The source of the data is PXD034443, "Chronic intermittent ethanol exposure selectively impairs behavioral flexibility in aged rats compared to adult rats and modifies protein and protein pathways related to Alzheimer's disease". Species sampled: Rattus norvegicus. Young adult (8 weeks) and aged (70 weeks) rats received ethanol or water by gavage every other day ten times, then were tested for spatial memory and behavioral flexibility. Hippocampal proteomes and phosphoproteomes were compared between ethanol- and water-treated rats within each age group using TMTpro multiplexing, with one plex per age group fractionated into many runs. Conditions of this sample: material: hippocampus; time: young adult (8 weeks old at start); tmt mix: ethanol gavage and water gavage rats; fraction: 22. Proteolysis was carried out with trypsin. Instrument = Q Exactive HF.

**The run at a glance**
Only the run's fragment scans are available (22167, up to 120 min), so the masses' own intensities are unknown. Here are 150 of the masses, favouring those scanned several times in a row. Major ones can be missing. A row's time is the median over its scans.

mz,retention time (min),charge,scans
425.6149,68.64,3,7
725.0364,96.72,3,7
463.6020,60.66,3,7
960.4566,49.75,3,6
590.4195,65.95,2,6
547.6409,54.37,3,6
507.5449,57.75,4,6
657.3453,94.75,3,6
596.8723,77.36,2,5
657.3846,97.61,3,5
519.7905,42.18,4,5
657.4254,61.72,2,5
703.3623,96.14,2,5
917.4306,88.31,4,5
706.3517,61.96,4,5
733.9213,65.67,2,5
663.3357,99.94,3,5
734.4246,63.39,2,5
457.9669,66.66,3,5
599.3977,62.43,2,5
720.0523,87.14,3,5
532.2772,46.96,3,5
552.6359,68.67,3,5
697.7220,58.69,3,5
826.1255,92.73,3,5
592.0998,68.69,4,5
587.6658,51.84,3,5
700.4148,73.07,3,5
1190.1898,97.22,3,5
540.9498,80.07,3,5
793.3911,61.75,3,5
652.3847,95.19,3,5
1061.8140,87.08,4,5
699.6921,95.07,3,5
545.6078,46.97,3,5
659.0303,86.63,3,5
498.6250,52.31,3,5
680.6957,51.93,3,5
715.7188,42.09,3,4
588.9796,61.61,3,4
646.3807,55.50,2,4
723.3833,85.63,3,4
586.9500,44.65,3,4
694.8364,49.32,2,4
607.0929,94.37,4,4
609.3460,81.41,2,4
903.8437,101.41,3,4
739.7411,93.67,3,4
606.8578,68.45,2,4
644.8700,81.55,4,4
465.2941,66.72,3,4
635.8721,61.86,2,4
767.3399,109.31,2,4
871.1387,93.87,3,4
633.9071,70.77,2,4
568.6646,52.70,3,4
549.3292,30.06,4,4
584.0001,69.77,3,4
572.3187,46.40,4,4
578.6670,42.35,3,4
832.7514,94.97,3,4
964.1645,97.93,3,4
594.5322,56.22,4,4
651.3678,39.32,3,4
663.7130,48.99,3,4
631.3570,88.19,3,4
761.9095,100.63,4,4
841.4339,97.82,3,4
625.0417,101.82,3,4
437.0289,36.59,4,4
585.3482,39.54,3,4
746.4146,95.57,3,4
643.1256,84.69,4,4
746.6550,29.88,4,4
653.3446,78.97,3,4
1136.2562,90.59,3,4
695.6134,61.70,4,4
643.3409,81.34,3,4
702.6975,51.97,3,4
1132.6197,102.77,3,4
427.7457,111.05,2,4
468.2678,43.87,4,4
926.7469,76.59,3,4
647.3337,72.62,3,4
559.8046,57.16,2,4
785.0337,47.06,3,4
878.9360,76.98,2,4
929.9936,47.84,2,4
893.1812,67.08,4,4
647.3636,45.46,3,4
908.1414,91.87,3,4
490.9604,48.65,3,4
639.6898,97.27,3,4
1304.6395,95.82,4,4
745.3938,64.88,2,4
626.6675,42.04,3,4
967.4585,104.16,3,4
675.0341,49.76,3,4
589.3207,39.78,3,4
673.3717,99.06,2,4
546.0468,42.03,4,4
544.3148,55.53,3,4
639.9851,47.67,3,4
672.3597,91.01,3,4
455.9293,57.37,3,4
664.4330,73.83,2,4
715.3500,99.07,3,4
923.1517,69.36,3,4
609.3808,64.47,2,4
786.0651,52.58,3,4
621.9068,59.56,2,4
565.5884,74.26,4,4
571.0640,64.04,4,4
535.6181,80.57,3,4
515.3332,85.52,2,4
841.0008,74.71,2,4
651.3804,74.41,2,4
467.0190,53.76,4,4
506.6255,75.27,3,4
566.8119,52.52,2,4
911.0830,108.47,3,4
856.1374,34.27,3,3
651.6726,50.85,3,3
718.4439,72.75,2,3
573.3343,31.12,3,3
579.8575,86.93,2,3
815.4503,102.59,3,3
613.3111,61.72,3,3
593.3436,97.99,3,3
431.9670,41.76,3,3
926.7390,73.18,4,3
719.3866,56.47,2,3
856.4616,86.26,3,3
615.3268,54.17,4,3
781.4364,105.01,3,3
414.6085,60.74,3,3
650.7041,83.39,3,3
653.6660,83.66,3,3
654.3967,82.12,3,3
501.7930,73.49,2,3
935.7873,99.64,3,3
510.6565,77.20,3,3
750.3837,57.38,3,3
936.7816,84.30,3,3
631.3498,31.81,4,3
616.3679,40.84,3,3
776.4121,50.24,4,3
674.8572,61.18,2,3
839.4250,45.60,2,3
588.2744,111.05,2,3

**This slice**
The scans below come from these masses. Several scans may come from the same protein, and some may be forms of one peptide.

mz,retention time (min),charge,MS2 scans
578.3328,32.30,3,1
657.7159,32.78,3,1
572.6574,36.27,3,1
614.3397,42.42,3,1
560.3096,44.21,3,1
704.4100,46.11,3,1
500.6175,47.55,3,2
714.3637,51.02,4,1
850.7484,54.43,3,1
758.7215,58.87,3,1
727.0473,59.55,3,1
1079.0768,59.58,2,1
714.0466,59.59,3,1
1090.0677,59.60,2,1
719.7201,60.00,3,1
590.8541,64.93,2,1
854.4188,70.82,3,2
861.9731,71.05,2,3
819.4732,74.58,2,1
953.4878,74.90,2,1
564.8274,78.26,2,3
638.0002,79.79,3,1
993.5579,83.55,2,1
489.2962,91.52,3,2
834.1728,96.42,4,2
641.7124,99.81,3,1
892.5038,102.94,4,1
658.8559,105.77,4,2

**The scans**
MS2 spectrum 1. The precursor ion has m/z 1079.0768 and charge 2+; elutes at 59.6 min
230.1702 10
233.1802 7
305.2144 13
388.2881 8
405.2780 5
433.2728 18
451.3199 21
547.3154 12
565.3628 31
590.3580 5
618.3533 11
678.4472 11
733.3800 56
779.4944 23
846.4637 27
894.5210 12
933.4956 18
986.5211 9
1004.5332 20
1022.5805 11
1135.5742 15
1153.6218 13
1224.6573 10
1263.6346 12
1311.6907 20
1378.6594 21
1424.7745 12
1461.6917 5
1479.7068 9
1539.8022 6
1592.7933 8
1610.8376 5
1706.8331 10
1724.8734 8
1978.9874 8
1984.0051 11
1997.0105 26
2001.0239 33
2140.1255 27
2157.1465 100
What each peak is:
2157.1465,parent
733.3800,b4
565.3628,y2
846.4637,b5
779.4944,y4
1378.6594,b10
451.3199,y1
1004.5332,b7
1311.6907,y9
433.2728,b1
933.4956,b6
1135.5742,b8
1153.6218,y7
305.2144,tag ion
1424.7745,y10
894.5210,y5
547.3154,b2
1263.6346,b9
618.3533,b3
1022.5805,y6
678.4472,y3
1706.8331,b13
1224.6573,y8
1479.7068,b11
986.5211,b7-H2O
1592.7933,b12
1724.8734,y13
1539.8022,y11
1610.8376,y12
405.2780,a1
1461.6917,b11-H2O
590.3580,a3
Sequences that fit:
- (tmtpro)-QNADISAMQDTINK(tmtpro) (0.99)
Protein: Neurofilament light polypeptide (Nefl, P19527)

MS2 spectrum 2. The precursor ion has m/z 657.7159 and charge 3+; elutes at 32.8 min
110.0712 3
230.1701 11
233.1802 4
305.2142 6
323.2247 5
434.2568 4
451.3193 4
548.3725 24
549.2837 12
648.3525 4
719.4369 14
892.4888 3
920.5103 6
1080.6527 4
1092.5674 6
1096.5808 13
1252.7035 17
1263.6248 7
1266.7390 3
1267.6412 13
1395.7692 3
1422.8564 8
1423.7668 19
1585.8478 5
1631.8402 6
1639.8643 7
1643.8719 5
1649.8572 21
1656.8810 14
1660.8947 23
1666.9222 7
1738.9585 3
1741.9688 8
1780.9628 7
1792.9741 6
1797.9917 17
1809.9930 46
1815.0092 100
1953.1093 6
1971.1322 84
What each peak is:
1971.1322,parent
548.3725,y2
1423.7668,b8
1252.7035,b6
719.4369,y4
549.2837,b2
1422.8564,y8
305.2142,tag ion
1080.6527,b4
451.3193,y1
434.2568,b1
648.3525,b3
1395.7692,a8
Sequences that fit:
- (tmtpro)-EDVK(tmtpro)GDGNPK(tmtpro) (0.99)
Protein: Solute carrier family 12 member 5 (Slc12a5, Q63633)

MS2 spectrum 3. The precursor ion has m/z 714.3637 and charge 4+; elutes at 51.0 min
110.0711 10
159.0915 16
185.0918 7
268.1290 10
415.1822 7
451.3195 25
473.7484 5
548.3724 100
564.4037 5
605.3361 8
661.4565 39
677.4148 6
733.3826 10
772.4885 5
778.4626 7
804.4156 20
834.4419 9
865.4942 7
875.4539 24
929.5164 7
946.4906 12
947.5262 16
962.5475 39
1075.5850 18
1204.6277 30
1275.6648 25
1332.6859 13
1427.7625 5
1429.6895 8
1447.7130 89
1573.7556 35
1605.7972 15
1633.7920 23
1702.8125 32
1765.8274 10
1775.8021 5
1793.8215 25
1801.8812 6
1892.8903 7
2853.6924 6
What each peak is:
548.3724,y2
1447.7130,b10
962.5475,y6
1204.6277,b7
451.3195,y1
1793.8215,b12
1275.6648,b8
1633.7920,b11
1075.5850,b6
947.5262,b5
159.0915,W immonium
1605.7972,a11
1332.6859,b9
1765.8274,a12
110.0711,H immonium
834.4419,b4
605.3361,b2
1429.6895,b10-H2O
865.4942,y5
415.1822,internal-PSTE
1892.8903,b13
778.4626,y4
185.0918,internal-PS
929.5164,b5-H2O
677.4148,y3
1775.8021,b12-H2O
Sequences that fit:
- (tmtpro)-HYQTIQEAGDWC(cam)VPSTEPK(tmtpro) (0.99)
Protein: [Pyruvate dehydrogenase (acetyl-transferring)] kinase isozyme 2, mitochondrial (Pdk2, Q64536)

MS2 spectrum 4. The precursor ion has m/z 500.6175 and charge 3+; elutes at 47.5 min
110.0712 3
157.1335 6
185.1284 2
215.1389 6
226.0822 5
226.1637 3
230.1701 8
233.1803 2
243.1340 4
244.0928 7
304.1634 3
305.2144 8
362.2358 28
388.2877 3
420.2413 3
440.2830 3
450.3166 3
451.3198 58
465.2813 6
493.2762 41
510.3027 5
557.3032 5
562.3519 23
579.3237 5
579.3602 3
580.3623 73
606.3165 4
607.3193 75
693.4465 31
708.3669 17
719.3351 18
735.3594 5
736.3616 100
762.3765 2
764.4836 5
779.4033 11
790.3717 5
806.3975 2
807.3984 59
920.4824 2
What each peak is:
736.3616,b4
607.3193,b3
580.3623,y2
807.3984,b5
451.3198,y1
493.2762,b2
693.4465,y3
362.2358,b1
562.3519,y2-H2O
719.3351,b4-NH3
708.3669,a4
779.4033,a5
305.2144,tag ion
244.0928,internal-NE
157.1335,internal-AL-CO
465.2813,a2
215.1389,internal-LE-CO
764.4836,y4
790.3717,b5-NH3
579.3237,a3
226.0822,internal-NE-H2O
243.1340,internal-LE
226.1637,y1++
920.4824,b6
185.1284,internal-AL
Sequences that fit:
- (tmtpro)-GMNEALEK(tmtpro) (0.99)
Protein: Neurofilament light polypeptide (Nefl, P19527)

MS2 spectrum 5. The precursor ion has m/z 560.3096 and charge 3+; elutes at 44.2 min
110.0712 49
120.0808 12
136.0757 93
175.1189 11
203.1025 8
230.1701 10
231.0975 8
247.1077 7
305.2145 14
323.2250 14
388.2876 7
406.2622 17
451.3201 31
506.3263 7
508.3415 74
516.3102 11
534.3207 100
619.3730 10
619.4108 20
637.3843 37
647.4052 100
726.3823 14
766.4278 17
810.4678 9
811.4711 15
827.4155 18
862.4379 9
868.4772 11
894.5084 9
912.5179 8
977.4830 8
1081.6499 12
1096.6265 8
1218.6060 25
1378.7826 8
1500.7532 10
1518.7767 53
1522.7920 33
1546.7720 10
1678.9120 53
What each peak is:
1678.9120,parent
110.0712,H immonium
1218.6060,y10
827.4155,y7
305.2145,tag ion
120.0808,F immonium
175.1189,y1
1096.6265,b6
Sequences that fit:
- (tmtpro)-RPFFPFHSPSR (0.90)
Protein: Alpha-crystallin B chain (Cryab, P23928)

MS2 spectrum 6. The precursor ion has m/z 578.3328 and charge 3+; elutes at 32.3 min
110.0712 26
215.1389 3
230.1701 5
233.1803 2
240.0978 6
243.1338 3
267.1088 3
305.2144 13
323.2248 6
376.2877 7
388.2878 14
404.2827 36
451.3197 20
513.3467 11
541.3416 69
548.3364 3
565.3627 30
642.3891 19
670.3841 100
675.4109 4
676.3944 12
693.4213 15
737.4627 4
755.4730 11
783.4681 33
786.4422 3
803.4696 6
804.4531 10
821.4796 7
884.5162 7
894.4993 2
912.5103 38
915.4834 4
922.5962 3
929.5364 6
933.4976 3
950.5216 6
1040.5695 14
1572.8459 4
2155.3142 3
What each peak is:
670.3841,b3
541.3416,b2
912.5103,b5
404.2827,b1
783.4681,b4
565.3627,y2
110.0712,H immonium
451.3197,y1
642.3891,a3
693.4213,y3
1040.5695,b6
305.2144,tag ion
676.3944,y3-NH3
513.3467,a2
755.4730,a4
804.4531,y4-NH3
821.4796,y4
376.2877,a1
884.5162,a5
950.5216,y5
803.4696,y4-H2O
675.4109,y3-H2O
548.3364,y2-NH3
215.1389,internal-EL-CO
933.4976,y5-NH3
267.1088,internal-HE
243.1338,internal-EL
894.4993,b5-H2O
Sequences that fit:
- (tmtpro)-VHELEQQNK(tmtpro) (0.99)
Protein: Neurofilament light polypeptide (Nefl, P19527)

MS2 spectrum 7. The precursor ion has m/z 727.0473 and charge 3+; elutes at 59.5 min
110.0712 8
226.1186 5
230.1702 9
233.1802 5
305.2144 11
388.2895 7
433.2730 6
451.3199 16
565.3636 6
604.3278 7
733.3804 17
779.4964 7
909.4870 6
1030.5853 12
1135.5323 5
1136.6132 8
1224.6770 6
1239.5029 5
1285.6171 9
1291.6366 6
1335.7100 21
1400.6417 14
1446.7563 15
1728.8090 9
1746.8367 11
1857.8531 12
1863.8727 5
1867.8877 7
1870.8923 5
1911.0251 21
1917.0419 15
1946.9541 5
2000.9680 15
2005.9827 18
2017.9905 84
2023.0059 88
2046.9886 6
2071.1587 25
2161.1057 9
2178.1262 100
What each peak is: nothing assigned
Sequences that fit: no confident match

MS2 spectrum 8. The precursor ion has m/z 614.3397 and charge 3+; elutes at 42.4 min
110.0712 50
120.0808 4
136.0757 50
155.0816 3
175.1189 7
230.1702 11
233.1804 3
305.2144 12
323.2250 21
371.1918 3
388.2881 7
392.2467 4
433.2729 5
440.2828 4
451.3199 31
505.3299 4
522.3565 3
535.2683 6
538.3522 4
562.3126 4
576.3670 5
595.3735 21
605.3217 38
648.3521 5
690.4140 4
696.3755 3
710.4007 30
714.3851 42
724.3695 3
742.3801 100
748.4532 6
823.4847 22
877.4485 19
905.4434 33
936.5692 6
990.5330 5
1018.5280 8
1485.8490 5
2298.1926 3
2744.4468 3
What each peak is:
742.3801,b4
110.0712,H immonium
136.0757,Y immonium
714.3851,a4
605.3217,b3
905.4434,b5
451.3199,y1
710.4007,y4
823.4847,y5
595.3735,y3
877.4485,a5
305.2144,tag ion
1018.5280,b6
936.5692,y6
990.5330,a6
433.2729,b1
538.3522,y2
724.3695,b4-H2O
Sequences that fit:
- (tmtpro)-QGDHYILN(deam)GSK(tmtpro) (0.99)
Protein: Isobutyryl-CoA dehydrogenase, mitochondrial (Acad8, A0A8I5ZQL5)

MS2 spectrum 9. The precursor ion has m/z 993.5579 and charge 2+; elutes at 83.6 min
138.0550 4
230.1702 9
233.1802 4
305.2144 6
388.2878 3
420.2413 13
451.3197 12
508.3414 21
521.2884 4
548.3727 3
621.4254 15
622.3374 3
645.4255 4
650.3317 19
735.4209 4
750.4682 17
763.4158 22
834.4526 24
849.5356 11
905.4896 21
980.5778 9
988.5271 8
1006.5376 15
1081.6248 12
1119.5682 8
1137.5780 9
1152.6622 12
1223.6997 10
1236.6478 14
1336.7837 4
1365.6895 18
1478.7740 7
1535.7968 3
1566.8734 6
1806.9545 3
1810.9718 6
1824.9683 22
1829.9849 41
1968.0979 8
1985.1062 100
What each peak is:
834.4526,b5
763.4158,b4
508.3414,y2
905.4896,b6
650.3317,b3
1365.6895,b10
750.4682,y4
621.4254,y3
1006.5376,b7
1236.6478,b9
420.2413,b1
1152.6622,y8
1081.6248,y7
451.3197,y1
849.5356,y5
1223.6997,y9
1137.5780,b8
980.5778,y6
1119.5682,b8-H2O
988.5271,b7-H2O
1478.7740,b11
305.2144,tag ion
1566.8734,y12
735.4209,a4
521.2884,b2
1336.7837,y10
1535.7968,b12
622.3374,a3
Sequences that fit:
- (tmtpro)-DTELAATMVELGK(tmtpro) (0.99)
Protein: PDZ domain-containing protein GIPC1 (Gipc1, Q9Z254)

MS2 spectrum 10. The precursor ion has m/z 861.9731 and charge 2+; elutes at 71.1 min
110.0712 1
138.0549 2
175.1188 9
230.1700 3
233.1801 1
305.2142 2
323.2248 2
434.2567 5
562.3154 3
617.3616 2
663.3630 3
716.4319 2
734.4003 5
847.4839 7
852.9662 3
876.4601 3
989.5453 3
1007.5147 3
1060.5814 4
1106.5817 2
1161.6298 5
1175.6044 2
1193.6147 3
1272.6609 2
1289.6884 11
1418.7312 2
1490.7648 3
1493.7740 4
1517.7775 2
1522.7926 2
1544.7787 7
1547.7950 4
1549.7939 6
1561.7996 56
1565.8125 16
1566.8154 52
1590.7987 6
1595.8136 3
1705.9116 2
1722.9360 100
What each peak is:
1722.9360,parent
1289.6884,y11
175.1188,y1
847.4839,b5
434.2567,b1
1161.6298,y10
734.4003,b4
1060.5814,y9
989.5453,y8
1007.5147,b6
1193.6147,b8
876.4601,y7
852.9662,parent-H2O++
562.3154,b2
663.3630,b3
1175.6044,b8-H2O
1106.5817,b7
617.3616,y5
305.2142,tag ion
1272.6609,y11-NH3
716.4319,y6
Sequences that fit:
- (tmtpro)-EQTALC(cam)VSILER (0.99)
Protein: 26S proteasome non-ATPase regulatory subunit 5 (Psmd5, G3V8G2)

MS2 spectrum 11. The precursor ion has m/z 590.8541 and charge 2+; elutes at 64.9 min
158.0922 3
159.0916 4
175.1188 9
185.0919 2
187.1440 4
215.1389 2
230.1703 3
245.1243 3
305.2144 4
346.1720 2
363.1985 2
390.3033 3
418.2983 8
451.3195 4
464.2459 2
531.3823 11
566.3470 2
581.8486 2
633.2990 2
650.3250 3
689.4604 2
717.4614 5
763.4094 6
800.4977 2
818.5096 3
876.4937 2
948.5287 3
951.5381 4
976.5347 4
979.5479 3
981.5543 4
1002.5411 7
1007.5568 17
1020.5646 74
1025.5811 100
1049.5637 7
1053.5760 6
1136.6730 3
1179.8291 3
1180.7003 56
What each peak is:
1180.7003,parent
531.3823,b2
175.1188,y1
418.2983,b1
763.4094,y6
717.4614,b3
159.0916,W immonium
305.2144,tag ion
158.0922,y1-NH3
650.3250,y5
245.1243,y2-NH3
818.5096,b4
390.3033,a1
633.2990,y5-NH3
581.8486,parent-H2O++
346.1720,y3-NH3
800.4977,b4-H2O
689.4604,a3
464.2459,y4
363.1985,y3
Sequences that fit:
- (tmtpro)-LLWTTSR (0.99)
Protein: Junction plakoglobin (Jup, Q6P0K8) (or a close relative)

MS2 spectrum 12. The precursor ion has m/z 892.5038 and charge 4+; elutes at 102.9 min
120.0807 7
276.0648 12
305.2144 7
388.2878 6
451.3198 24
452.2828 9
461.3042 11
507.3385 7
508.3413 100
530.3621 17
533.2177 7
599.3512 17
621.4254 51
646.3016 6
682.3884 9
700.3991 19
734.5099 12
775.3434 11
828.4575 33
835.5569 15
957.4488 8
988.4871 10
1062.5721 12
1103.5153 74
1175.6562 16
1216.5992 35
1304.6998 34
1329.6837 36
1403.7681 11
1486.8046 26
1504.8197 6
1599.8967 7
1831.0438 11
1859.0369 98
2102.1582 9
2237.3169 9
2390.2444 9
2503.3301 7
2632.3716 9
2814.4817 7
What each peak is:
508.3413,y2
1859.0369,b10
1103.5153,b6
621.4254,y3
1329.6837,b8
1216.5992,b7
828.4575,b4
451.3198,y1
700.3991,b3
599.3512,b2
530.3621,internal-PK(tmtpro)
835.5569,y5
734.5099,y4
276.0648,internal-C(cam)D
1062.5721,internal-PK(tmtpro)PFC(cam)Q
775.3434,internal-PFC(cam)QLE
1831.0438,a10
988.4871,b5
452.2828,b1
682.3884,b3-H2O
305.2144,tag ion
120.0807,F immonium
533.2177,internal-PFC(cam)Q
646.3016,internal-PFC(cam)QL
Sequences that fit:
- (tmtpro)-FFTQC(cam)DILPK(tmtpro)PFC(cam)QLEVTLLGK(tmtpro) (0.99)
Protein: Cullin-5 (Cul5, Q9JJ31)

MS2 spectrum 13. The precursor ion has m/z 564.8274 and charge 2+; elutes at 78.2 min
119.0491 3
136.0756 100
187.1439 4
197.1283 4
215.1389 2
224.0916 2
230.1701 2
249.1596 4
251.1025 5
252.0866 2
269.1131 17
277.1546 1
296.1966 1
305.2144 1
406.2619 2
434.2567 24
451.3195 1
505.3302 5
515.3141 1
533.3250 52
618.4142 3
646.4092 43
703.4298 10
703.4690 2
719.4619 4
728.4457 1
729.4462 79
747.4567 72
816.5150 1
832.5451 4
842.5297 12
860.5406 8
What each peak is:
136.0756,Y immonium
729.4462,b4-H2O
747.4567,b4
533.3250,b2
646.4092,b3
434.2567,b1
269.1131,y2
842.5297,b5-H2O
860.5406,b5
251.1025,y2-H2O
505.3302,a2
719.4619,a4
249.1596,internal-IY-CO
832.5451,a5
187.1439,internal-IT-CO
197.1283,internal-IT-H2O
618.4142,a3
215.1389,internal-IT
406.2619,a1
515.3141,b2-H2O
305.2144,tag ion
277.1546,internal-IY
Sequences that fit:
- (tmtpro)-EVITIYS (0.98)
Protein: Solute carrier family 12 member 5 (Slc12a5, Q63633) (or a close relative)

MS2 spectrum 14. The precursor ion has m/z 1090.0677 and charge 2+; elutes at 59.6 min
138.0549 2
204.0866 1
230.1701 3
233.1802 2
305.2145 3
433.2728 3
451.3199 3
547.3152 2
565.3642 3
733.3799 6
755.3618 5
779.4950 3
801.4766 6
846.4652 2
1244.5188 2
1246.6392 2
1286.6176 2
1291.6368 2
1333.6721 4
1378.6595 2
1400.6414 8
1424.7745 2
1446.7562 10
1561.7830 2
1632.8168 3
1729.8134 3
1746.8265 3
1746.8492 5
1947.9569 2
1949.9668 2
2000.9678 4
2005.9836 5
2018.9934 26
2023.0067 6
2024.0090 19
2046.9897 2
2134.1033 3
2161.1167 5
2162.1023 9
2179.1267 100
Relative to scan 1, the neutral mass is about 21.98 Da heavier. Recurring here: scan 1's b1, b2, b4, b5, y1, y2 and y4. Shifted by that mass: that scan's b10 to 1400.6414, y8 to 1246.6392, y9 to 1333.6721, y10 to 1446.7562, y11 to 1561.7830.
What each peak is:
2179.1267,parent
1446.7562,y10
1400.6414,b10
733.3799,b4
1746.8492,y13
1333.6721,y9
433.2728,b1
565.3642,y2
451.3199,y1
1632.8168,y12
779.4950,y4
305.2145,tag ion
1561.7830,y11
846.4652,b5
547.3152,b2
1246.6392,y8
Sequences that fit:
- (tmtpro)-QNADISAMQDTINK(tmtpro), carrying a sodium ion in place of a proton (+21.982 Da) at an undetermined site (0.90)
Protein: Neurofilament light polypeptide (Nefl, P19527)

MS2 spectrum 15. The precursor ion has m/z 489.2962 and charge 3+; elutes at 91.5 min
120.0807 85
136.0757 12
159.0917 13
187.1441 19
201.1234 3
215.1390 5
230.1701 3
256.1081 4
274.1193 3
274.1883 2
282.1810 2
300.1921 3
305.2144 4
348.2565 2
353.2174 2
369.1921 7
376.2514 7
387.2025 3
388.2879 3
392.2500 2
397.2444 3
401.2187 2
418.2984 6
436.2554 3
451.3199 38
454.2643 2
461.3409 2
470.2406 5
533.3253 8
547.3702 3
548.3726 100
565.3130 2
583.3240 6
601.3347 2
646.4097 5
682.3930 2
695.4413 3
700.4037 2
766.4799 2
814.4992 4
What each peak is:
548.3726,y2
120.0807,F immonium
451.3199,y1
187.1441,a2
159.0917,W immonium
369.1921,internal-LWS-H2O
583.3240,b5-H2O
470.2406,b4-H2O
215.1390,b2
305.2144,tag ion
256.1081,internal-WS-H2O
274.1193,internal-WS
695.4413,y3
201.1234,internal-SL
387.2025,internal-LWS
300.1921,internal-SLV
601.3347,b5
401.2187,b3
766.4799,y4
682.3930,b6-H2O
282.1810,internal-SLV-H2O
700.4037,b6
Sequences that fit:
- TLWSLVAFPK(tmtpro) (0.99)
Protein: Cullin-5 (Cul5, Q9JJ31)

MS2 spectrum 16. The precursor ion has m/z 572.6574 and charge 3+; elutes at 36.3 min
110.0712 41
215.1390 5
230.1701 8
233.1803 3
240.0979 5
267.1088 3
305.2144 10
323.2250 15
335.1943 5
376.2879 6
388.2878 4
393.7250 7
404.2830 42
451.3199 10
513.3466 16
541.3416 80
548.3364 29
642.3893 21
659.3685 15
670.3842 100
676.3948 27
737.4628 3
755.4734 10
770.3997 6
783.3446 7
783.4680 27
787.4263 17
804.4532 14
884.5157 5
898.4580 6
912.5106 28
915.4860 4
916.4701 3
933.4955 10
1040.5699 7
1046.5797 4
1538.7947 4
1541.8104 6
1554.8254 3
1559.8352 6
Relative to scan 6, the neutral mass is about 17.03 Da lighter. The peaks in common include that scan's b1, b2, b3, b4, b5, b6 and y1. Shifted by that mass: scan 6's y2 to 548.3364, y3 to 676.3948, y4 to 804.4532, y5 to 933.4955.
What each peak is:
670.3842,b3
541.3416,b2
404.2830,b1
110.0712,H immonium
548.3364,y2
912.5106,b5
783.4680,b4
676.3948,y3
642.3893,a3
787.4263,y4-NH3
513.3466,a2
659.3685,y3-NH3
804.4532,y4
755.4734,a4
933.4955,y5
451.3199,y1
305.2144,tag ion
1040.5699,b6
376.2879,a1
884.5157,a5
1046.5797,y6
915.4860,y5-H2O
267.1088,internal-HE
916.4701,y5-NH3
Sequences that fit:
- (tmtpro)-VHELEQQN(-nh3)K(tmtpro) (0.70)
Protein: Neurofilament light polypeptide (Nefl, P19527), if the peptide is right

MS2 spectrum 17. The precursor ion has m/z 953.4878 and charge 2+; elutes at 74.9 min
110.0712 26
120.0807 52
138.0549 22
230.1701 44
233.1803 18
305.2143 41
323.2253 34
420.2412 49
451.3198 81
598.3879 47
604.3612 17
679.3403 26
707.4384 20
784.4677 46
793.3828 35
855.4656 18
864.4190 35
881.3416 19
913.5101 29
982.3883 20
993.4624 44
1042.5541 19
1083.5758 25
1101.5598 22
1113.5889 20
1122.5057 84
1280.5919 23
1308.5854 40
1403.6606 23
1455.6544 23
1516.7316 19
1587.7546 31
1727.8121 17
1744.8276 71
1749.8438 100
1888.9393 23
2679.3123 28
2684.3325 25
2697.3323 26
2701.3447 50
What each peak is:
1122.5057,b7
451.3198,y1
120.0807,F immonium
420.2412,b1
598.3879,y2
784.4677,y3
993.4624,b6
305.2143,tag ion
1308.5854,b8
864.4190,b5
793.3828,b4
913.5101,y4
679.3403,b3
1455.6544,b9
1280.5919,a8
1113.5889,y6
1042.5541,y5
Sequences that fit:
- (tmtpro)-N(deam)MQNAEEWFK(tmtpro) (0.99)
Protein: Neurofilament light polypeptide (Nefl, P19527)

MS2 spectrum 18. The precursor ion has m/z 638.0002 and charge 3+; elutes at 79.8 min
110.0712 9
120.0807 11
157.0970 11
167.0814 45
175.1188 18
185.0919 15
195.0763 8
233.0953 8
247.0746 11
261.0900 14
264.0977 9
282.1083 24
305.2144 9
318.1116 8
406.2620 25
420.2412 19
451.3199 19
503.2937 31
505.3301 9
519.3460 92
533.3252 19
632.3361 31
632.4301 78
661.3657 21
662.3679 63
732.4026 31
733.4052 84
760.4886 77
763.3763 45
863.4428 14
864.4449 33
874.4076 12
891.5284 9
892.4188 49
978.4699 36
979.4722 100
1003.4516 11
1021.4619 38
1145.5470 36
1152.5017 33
What each peak is:
519.3460,b2
632.4301,b3
760.4886,b4
892.4188,y7
763.3763,y6
1021.4619,y8
1152.5017,y9
503.2937,y4
632.3361,y5
406.2620,b1
175.1188,y1
261.0900,internal-ME
874.4076,y7-H2O
1003.4516,y8-H2O
891.5284,b5
305.2144,tag ion
233.0953,internal-ME-CO
Sequences that fit:
- (tmtpro)-TLLQMEEMESQIR (0.99)
Protein: Plexin-D1 (Plxnd1, D4AA77)

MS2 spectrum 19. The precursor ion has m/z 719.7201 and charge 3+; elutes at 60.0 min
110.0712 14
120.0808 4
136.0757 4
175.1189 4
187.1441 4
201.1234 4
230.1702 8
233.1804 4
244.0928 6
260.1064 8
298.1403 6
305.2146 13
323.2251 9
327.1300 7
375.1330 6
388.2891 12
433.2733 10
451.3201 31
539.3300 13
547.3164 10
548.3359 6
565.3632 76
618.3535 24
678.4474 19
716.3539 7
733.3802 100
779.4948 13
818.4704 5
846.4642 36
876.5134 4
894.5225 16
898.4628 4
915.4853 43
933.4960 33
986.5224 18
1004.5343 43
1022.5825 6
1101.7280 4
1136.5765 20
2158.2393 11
Same neutral mass as scan 1, at another charge and at about the same time. Shared peaks include that scan's b6, b7, y1, y2, y3, y4, y5 and y6.
What each peak is:
733.3802,b4
565.3632,y2
915.4853,b6-H2O
1004.5343,b7
846.4642,b5
933.4960,b6
451.3201,y1
618.3535,b3
678.4474,y3
986.5224,b7-H2O
894.5225,y5
779.4948,y4
305.2146,tag ion
547.3164,b2
433.2733,b1
260.1064,internal-MQ
716.3539,b4-NH3
1022.5825,y6
375.1330,internal-MQD
548.3359,y2-NH3
244.0928,internal-QD
818.4704,a5
876.5134,y5-H2O
201.1234,internal-IS
Sequences that fit:
- (tmtpro)-QNADISAMQDTINK(tmtpro) (0.99)
Protein: Neurofilament light polypeptide (Nefl, P19527)

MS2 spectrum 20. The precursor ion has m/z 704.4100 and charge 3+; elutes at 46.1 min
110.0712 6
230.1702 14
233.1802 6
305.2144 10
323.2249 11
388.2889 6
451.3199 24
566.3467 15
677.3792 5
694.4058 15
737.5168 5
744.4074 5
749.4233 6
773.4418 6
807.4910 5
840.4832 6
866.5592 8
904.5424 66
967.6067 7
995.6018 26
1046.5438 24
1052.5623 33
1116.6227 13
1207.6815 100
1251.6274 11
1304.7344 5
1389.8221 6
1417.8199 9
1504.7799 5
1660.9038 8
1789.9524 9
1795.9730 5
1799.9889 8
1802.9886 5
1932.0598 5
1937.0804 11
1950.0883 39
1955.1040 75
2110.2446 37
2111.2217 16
What each peak is:
1207.6815,b5
904.5424,y5
995.6018,b3
451.3199,y1
2111.2217,parent
694.4058,y3
566.3467,y2
1116.6227,y7
305.2144,tag ion
1417.8199,b7
866.5592,b2
1660.9038,b9
967.6067,a3
773.4418,b8++
1389.8221,a7
1304.7344,b6
737.5168,b1
807.4910,y4
677.3792,y3-NH3
Sequences that fit:
- (tmtpro)-K(tmtpro)EEPDPLQDK(tmtpro) (0.99)
Protein: Protein FAM210A (Fam210a, Q5XIJ4)

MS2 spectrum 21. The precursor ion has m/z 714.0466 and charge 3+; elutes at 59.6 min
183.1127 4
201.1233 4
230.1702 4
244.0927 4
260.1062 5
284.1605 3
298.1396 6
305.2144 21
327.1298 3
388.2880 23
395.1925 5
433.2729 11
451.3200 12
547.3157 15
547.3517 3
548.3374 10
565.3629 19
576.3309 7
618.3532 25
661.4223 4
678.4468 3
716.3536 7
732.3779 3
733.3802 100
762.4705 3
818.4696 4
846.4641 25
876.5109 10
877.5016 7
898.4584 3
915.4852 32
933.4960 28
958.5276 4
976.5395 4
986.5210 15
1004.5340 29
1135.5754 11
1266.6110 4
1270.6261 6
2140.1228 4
What each peak is: nothing assigned
Sequences that fit: no peptide assigned

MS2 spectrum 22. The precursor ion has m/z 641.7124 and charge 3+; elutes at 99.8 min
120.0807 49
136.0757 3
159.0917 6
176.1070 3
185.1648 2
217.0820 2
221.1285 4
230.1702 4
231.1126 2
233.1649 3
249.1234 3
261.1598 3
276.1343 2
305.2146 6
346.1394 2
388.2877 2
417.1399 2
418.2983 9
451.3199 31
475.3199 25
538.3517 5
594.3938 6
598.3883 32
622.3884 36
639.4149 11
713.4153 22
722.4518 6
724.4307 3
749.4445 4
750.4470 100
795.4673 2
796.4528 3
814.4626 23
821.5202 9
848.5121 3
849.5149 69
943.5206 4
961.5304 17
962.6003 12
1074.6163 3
What each peak is:
750.4470,b4
849.5149,b5
120.0807,F immonium
622.3884,b3
598.3883,y2
451.3199,y1
475.3199,b2
814.4626,y4
713.4153,y3
961.5304,y5
962.6003,b6
418.2983,b1
821.5202,a5
722.4518,a4
305.2146,tag ion
594.3938,a3
943.5206,y5-H2O
221.1285,internal-FT-CO
233.1649,internal-IF-CO
249.1234,internal-FT
1074.6163,y6
796.4528,y4-H2O
261.1598,internal-IF
217.0820,internal-TD
276.1343,internal-FQ
231.1126,internal-FT-H2O
Sequences that fit:
- (tmtpro)-LGFQVIFTDFK(tmtpro) (0.99)
Protein: TATA box-binding protein-like 1 (rCG_41948, A6JUP5)

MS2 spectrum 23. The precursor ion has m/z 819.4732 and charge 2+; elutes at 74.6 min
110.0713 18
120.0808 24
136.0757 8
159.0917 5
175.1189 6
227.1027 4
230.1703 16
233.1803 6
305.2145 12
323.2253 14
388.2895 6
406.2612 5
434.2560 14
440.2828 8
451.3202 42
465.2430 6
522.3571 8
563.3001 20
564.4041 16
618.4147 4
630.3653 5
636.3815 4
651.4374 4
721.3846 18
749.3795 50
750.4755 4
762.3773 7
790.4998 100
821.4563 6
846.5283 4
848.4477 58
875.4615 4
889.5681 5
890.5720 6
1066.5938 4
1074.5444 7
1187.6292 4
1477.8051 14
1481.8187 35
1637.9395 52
What each peak is:
790.4998,y4
848.4477,b4
1637.9395,parent
749.3795,b3
451.3202,y1
563.3001,b2
721.3846,a3
564.4041,y2
434.2560,b1
305.2145,tag ion
1074.5444,b6
890.5720,y5 iso1
889.5681,y5
159.0917,W immonium
406.2612,a1
1187.6292,b7
227.1027,internal-PE
Sequences that fit:
- (tmtpro)-EEWVPELK(tmtpro) (0.99)
Protein: Rho-related GTP-binding protein RhoQ (Rhoq, Q9JJL4)

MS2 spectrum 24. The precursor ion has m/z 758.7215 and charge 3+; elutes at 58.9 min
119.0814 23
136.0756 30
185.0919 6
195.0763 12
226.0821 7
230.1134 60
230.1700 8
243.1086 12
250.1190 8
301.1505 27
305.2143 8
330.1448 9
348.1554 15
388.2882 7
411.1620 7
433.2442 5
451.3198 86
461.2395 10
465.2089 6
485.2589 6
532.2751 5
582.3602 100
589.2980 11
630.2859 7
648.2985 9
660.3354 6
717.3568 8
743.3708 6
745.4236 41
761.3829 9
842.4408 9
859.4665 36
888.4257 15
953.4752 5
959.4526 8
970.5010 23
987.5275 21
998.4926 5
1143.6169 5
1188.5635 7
What each peak is:
582.3602,y2
451.3198,y1
230.1134,b2
745.4236,y3
859.4665,y4
136.0756,Y immonium
301.1505,b3
970.5010,y5-NH3
987.5275,y5
348.1554,internal-PSY
243.1086,internal-QN
589.2980,internal-PSYLQ
461.2395,internal-PSYL
648.2985,b6
761.3829,b7
842.4408,y4-NH3
330.1448,internal-PSY-H2O
717.3568,internal-PSYLQQ
305.2143,tag ion
1188.5635,b11
630.2859,b6-H2O
743.3708,b7-H2O
185.0919,internal-PS
1143.6169,y7
Sequences that fit:
- TQAPSYLQQNGVQNYMK(tmtpro) (0.99)
Protein: Cullin-5 (Cul5, Q9JJ31)

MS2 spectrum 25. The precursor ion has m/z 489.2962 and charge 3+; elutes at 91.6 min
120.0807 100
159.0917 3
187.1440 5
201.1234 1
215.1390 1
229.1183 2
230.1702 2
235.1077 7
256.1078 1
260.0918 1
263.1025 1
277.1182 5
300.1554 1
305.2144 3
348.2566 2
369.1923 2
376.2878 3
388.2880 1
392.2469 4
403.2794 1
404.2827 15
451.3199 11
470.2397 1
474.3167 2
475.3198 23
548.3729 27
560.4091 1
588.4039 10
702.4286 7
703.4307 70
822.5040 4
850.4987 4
What each peak is:
120.0807,F immonium
548.3729,y2
451.3199,y1
187.1440,a2
159.0917,W immonium
305.2144,tag ion
215.1390,b2
470.2397,b4-H2O
201.1234,internal-SL
Sequences that fit:
- TLWSLVAFPK(tmtpro) (0.35)
Protein: Cullin-5 (Cul5, Q9JJ31), if the peptide is right

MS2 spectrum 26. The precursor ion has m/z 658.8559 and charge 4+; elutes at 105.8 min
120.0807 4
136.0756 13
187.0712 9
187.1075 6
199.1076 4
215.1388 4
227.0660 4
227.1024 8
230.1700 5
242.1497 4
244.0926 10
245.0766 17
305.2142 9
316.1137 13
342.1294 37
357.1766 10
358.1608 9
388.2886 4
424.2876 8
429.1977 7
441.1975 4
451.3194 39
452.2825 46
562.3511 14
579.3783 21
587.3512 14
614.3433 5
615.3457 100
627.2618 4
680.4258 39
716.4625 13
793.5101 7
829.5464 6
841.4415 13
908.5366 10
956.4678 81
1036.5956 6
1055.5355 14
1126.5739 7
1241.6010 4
What each peak is:
615.3457,b2
956.4678,b5
452.2825,b1
451.3194,y1
680.4258,y3
342.1294,internal-PED
579.3783,y2
245.0766,internal-ED
562.3511,y2-NH3
1055.5355,b6
587.3512,a2
841.4415,b4
136.0756,Y immonium
316.1137,internal-ADE
908.5366,y5
244.0926,internal-QD
357.1766,internal-IQD
358.1608,internal-DEL
305.2142,tag ion
187.0712,internal-AD
227.1024,internal-PE
424.2876,a1
793.5101,y4
429.1977,internal-ADEL
1126.5739,b7
1036.5956,y6
627.2618,internal-PEDVAD
1241.6010,b8
199.1076,internal-PE-CO
242.1497,internal-IQ
227.0660,internal-ED-H2O
441.1975,internal-PEDV
215.1388,internal-IT
120.0807,F immonium
Sequences that fit:
- (tmtpro)-FYPEDVADELIQDITQK(tmtpro) (0.99)
Protein: Ezrin (Ezr, P31977)

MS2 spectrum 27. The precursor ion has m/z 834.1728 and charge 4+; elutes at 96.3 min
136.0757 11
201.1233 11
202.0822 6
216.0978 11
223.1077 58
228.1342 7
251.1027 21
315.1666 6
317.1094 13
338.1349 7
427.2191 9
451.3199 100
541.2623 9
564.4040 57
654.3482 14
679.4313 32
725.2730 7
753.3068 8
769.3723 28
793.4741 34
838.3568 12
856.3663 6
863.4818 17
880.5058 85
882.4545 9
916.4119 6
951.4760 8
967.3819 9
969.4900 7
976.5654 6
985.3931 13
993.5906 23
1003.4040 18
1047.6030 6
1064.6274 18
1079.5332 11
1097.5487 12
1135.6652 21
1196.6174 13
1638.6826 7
What each peak is:
451.3199,y1
880.5058,y5
223.1077,a2
564.4040,y2
793.4741,y4
679.4313,y3
993.5906,y6
251.1027,b2
1135.6652,y8
1064.6274,y7
1003.4040,b10
863.4818,y5-NH3
654.3482,internal-PSLENL
317.1094,internal-SND
985.3931,b10-H2O
838.3568,b9-H2O
136.0757,Y immonium
201.1233,internal-SL
216.0978,internal-SQ
427.2191,internal-PSLE
541.2623,internal-PSLEN
725.2730,b8-H2O
228.1342,internal-NL
338.1349,b3
315.1666,internal-SQV
976.5654,y6-NH3
202.0822,internal-SN
856.3663,b9
1047.6030,y7-NH3
Sequences that fit:
- SYSSSSGSLM(ox)PSLENLDLSQVAAISNDLK(tmtpro) (0.90)
Protein: Neurofilament light polypeptide (Nefl, P19527)

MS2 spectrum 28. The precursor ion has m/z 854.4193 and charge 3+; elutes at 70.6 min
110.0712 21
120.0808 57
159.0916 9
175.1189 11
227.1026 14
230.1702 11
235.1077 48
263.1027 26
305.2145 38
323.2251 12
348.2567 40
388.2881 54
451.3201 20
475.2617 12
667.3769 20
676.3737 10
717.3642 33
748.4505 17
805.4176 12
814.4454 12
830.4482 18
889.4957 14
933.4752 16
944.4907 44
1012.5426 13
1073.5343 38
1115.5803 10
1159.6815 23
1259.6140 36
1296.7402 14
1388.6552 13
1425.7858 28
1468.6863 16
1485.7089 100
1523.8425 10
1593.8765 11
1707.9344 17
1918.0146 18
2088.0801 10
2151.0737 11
What each peak is:
1485.7089,y12
120.0808,F immonium
235.1077,a2
944.4907,y8
305.2145,tag ion
1073.5343,y9
1259.6140,y10
717.3642,y6
263.1027,b2
667.3769,internal-SM(ox)K(tmtpro)
1918.0146,y13
830.4482,y7
1468.6863,y12-NH3
227.1026,internal-PE
1012.5426,b6-CH4SO
1388.6552,y11
814.4454,internal-FSM(ox)K(tmtpro)
475.2617,y4
175.1189,y1
2088.0801,y15-CH4SO
159.0916,W immonium
Sequences that fit:
- DFFSM(ox)K(tmtpro)PEWENLNQSNVR (0.99)
Protein: Solute carrier family 12 member 5 (Slc12a5, Q63633)

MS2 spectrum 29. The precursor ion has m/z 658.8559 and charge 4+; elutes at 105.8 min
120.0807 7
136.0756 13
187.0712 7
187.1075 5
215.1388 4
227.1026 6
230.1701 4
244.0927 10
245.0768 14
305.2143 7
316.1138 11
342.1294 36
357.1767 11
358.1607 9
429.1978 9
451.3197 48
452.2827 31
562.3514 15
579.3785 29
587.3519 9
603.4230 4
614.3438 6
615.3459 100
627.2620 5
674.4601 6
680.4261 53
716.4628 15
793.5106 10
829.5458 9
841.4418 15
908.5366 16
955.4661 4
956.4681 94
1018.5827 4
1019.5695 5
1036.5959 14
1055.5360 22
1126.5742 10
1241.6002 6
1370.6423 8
Same precursor as scan 26 and at about the same time. The peaks in common include that scan's b7, b8, y1, y2, y3, y4, y5 and y6.
What each peak is:
615.3459,b2
956.4681,b5
680.4261,y3
451.3197,y1
342.1294,internal-PED
452.2827,b1
579.3785,y2
1055.5360,b6
908.5366,y5
562.3514,y2-NH3
841.4418,b4
245.0768,internal-ED
1036.5959,y6
136.0756,Y immonium
357.1767,internal-IQD
316.1138,internal-ADE
244.0927,internal-QD
1126.5742,b7
793.5106,y4
358.1607,internal-DEL
587.3519,a2
429.1978,internal-ADEL
1370.6423,b9
120.0807,F immonium
187.0712,internal-AD
305.2143,tag ion
227.1026,internal-PE
1241.6002,b8
1019.5695,y6-NH3
627.2620,internal-PEDVAD
215.1388,internal-IT
1018.5827,y6-H2O
Sequences that fit:
- (tmtpro)-FYPEDVADELIQDITQK(tmtpro) (0.99)
Protein: Ezrin (Ezr, P31977)

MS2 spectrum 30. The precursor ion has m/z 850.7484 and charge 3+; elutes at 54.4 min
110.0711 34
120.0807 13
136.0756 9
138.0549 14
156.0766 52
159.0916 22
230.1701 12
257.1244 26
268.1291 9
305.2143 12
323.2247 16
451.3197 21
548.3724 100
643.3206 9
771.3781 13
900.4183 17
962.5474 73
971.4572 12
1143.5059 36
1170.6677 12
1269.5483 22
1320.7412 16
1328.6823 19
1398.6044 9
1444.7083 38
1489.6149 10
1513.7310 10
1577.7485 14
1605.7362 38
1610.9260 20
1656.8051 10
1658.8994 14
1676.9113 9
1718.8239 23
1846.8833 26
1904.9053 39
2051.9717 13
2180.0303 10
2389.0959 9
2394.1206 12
Relative to scan 3, the neutral mass is about 304.20 Da lighter. The peaks in common include scan 3's y1, y2 and y6. Moved by the same mass: that scan's b5 to 643.3206, b6 to 771.3781, b7 to 900.4183, b8 to 971.4572, b10 to 1143.5059.
What each peak is:
548.3724,y2
962.5474,y6
1143.5059,b10
110.0711,H immonium
159.0916,W immonium
451.3197,y1
900.4183,b7
771.3781,b6
971.4572,b8
305.2143,tag ion
1489.6149,b12
643.3206,b5
136.0756,Y immonium
Sequences that fit:
- HYQTIQEAGDWC(cam)VPSTEPK(tmtpro) (0.99)
Protein: [Pyruvate dehydrogenase (acetyl-transferring)] kinase isozyme 2, mitochondrial (Pdk2, Q64536)

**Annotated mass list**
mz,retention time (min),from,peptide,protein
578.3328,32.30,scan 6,(tmtpro)-VHELEQQNK(tmtpro),Nefl
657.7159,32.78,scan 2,(tmtpro)-EDVK(tmtpro)GDGNPK(tmtpro),Slc12a5
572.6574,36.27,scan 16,(tmtpro)-VHELEQQN(-nh3)K(tmtpro) (uncertain),"Nefl, if the peptide is right"
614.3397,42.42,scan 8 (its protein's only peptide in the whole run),(tmtpro)-QGDHYILN(deam)GSK(tmtpro),Acad8 (rests on one peptide)
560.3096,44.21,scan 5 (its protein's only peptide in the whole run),(tmtpro)-RPFFPFHSPSR,Cryab (rests on one peptide)
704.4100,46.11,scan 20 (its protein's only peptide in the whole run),(tmtpro)-K(tmtpro)EEPDPLQDK(tmtpro),Fam210a (rests on one peptide)
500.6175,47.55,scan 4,(tmtpro)-GMNEALEK(tmtpro),Nefl
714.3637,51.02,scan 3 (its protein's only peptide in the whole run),(tmtpro)-HYQTIQEAGDWC(cam)VPSTEPK(tmtpro),Pdk2 (rests on one peptide)
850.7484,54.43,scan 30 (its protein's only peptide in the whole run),HYQTIQEAGDWC(cam)VPSTEPK(tmtpro),Pdk2 (rests on one peptide)
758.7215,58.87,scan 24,TQAPSYLQQNGVQNYMK(tmtpro),Cul5
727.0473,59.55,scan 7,unknown,-
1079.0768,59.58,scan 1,(tmtpro)-QNADISAMQDTINK(tmtpro),Nefl
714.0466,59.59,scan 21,unknown,-
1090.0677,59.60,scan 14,"(tmtpro)-QNADISAMQDTINK(tmtpro), carrying a sodium ion in place of a proton (+21.982 Da) at an undetermined site",Nefl
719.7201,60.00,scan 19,(tmtpro)-QNADISAMQDTINK(tmtpro),Nefl
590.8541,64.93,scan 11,(tmtpro)-LLWTTSR,Jup (or a close relative)
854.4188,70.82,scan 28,DFFSM(ox)K(tmtpro)PEWENLNQSNVR,Slc12a5
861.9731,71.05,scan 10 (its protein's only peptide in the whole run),(tmtpro)-EQTALC(cam)VSILER,Psmd5 (rests on one peptide)
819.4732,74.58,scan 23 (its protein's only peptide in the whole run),(tmtpro)-EEWVPELK(tmtpro),Rhoq (rests on one peptide)
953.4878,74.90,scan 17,(tmtpro)-N(deam)MQNAEEWFK(tmtpro),Nefl
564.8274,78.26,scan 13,(tmtpro)-EVITIYS,Slc12a5 (or a close relative)
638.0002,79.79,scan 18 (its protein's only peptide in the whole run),(tmtpro)-TLLQMEEMESQIR,Plxnd1 (rests on one peptide)
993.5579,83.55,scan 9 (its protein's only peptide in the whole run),(tmtpro)-DTELAATMVELGK(tmtpro),Gipc1 (rests on one peptide)
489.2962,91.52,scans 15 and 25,TLWSLVAFPK(tmtpro),Cul5
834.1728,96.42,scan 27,SYSSSSGSLM(ox)PSLENLDLSQVAAISNDLK(tmtpro),Nefl
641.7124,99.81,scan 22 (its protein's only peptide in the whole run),(tmtpro)-LGFQVIFTDFK(tmtpro),TATA box-binding protein-like 1 (A6JUP5) (rests on one peptide)
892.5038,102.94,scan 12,(tmtpro)-FFTQC(cam)DILPK(tmtpro)PFC(cam)QLEVTLLGK(tmtpro),Cul5
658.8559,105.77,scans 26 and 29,(tmtpro)-FYPEDVADELIQDITQK(tmtpro),Ezr

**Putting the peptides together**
- Scans 1, 4, 6, 14, 17, 19 and 27: 5 peptides of Neurofilament light polypeptide (Nefl, P19527). These scans cover residues 56-84, 108-116, 273-282, 325-332 and 341-354 of its 542 residues. Scan 16 may belong here too.
- Scans 2, 13 and 28: 3 peptides of Solute carrier family 12 member 5 (Slc12a5, Q63633). These scans cover residues 37-46, 1054-1071 and 1133-1139 of its 1139 residues. 1 of the peptides could also come from a close relative.
- Scans 12, 15 and 24: 3 peptides of Cullin-5 (Cul5, Q9JJ31). These scans cover residues 100-121, 216-232 and 633-642 of its 780 residues. Scan 25 may belong here too.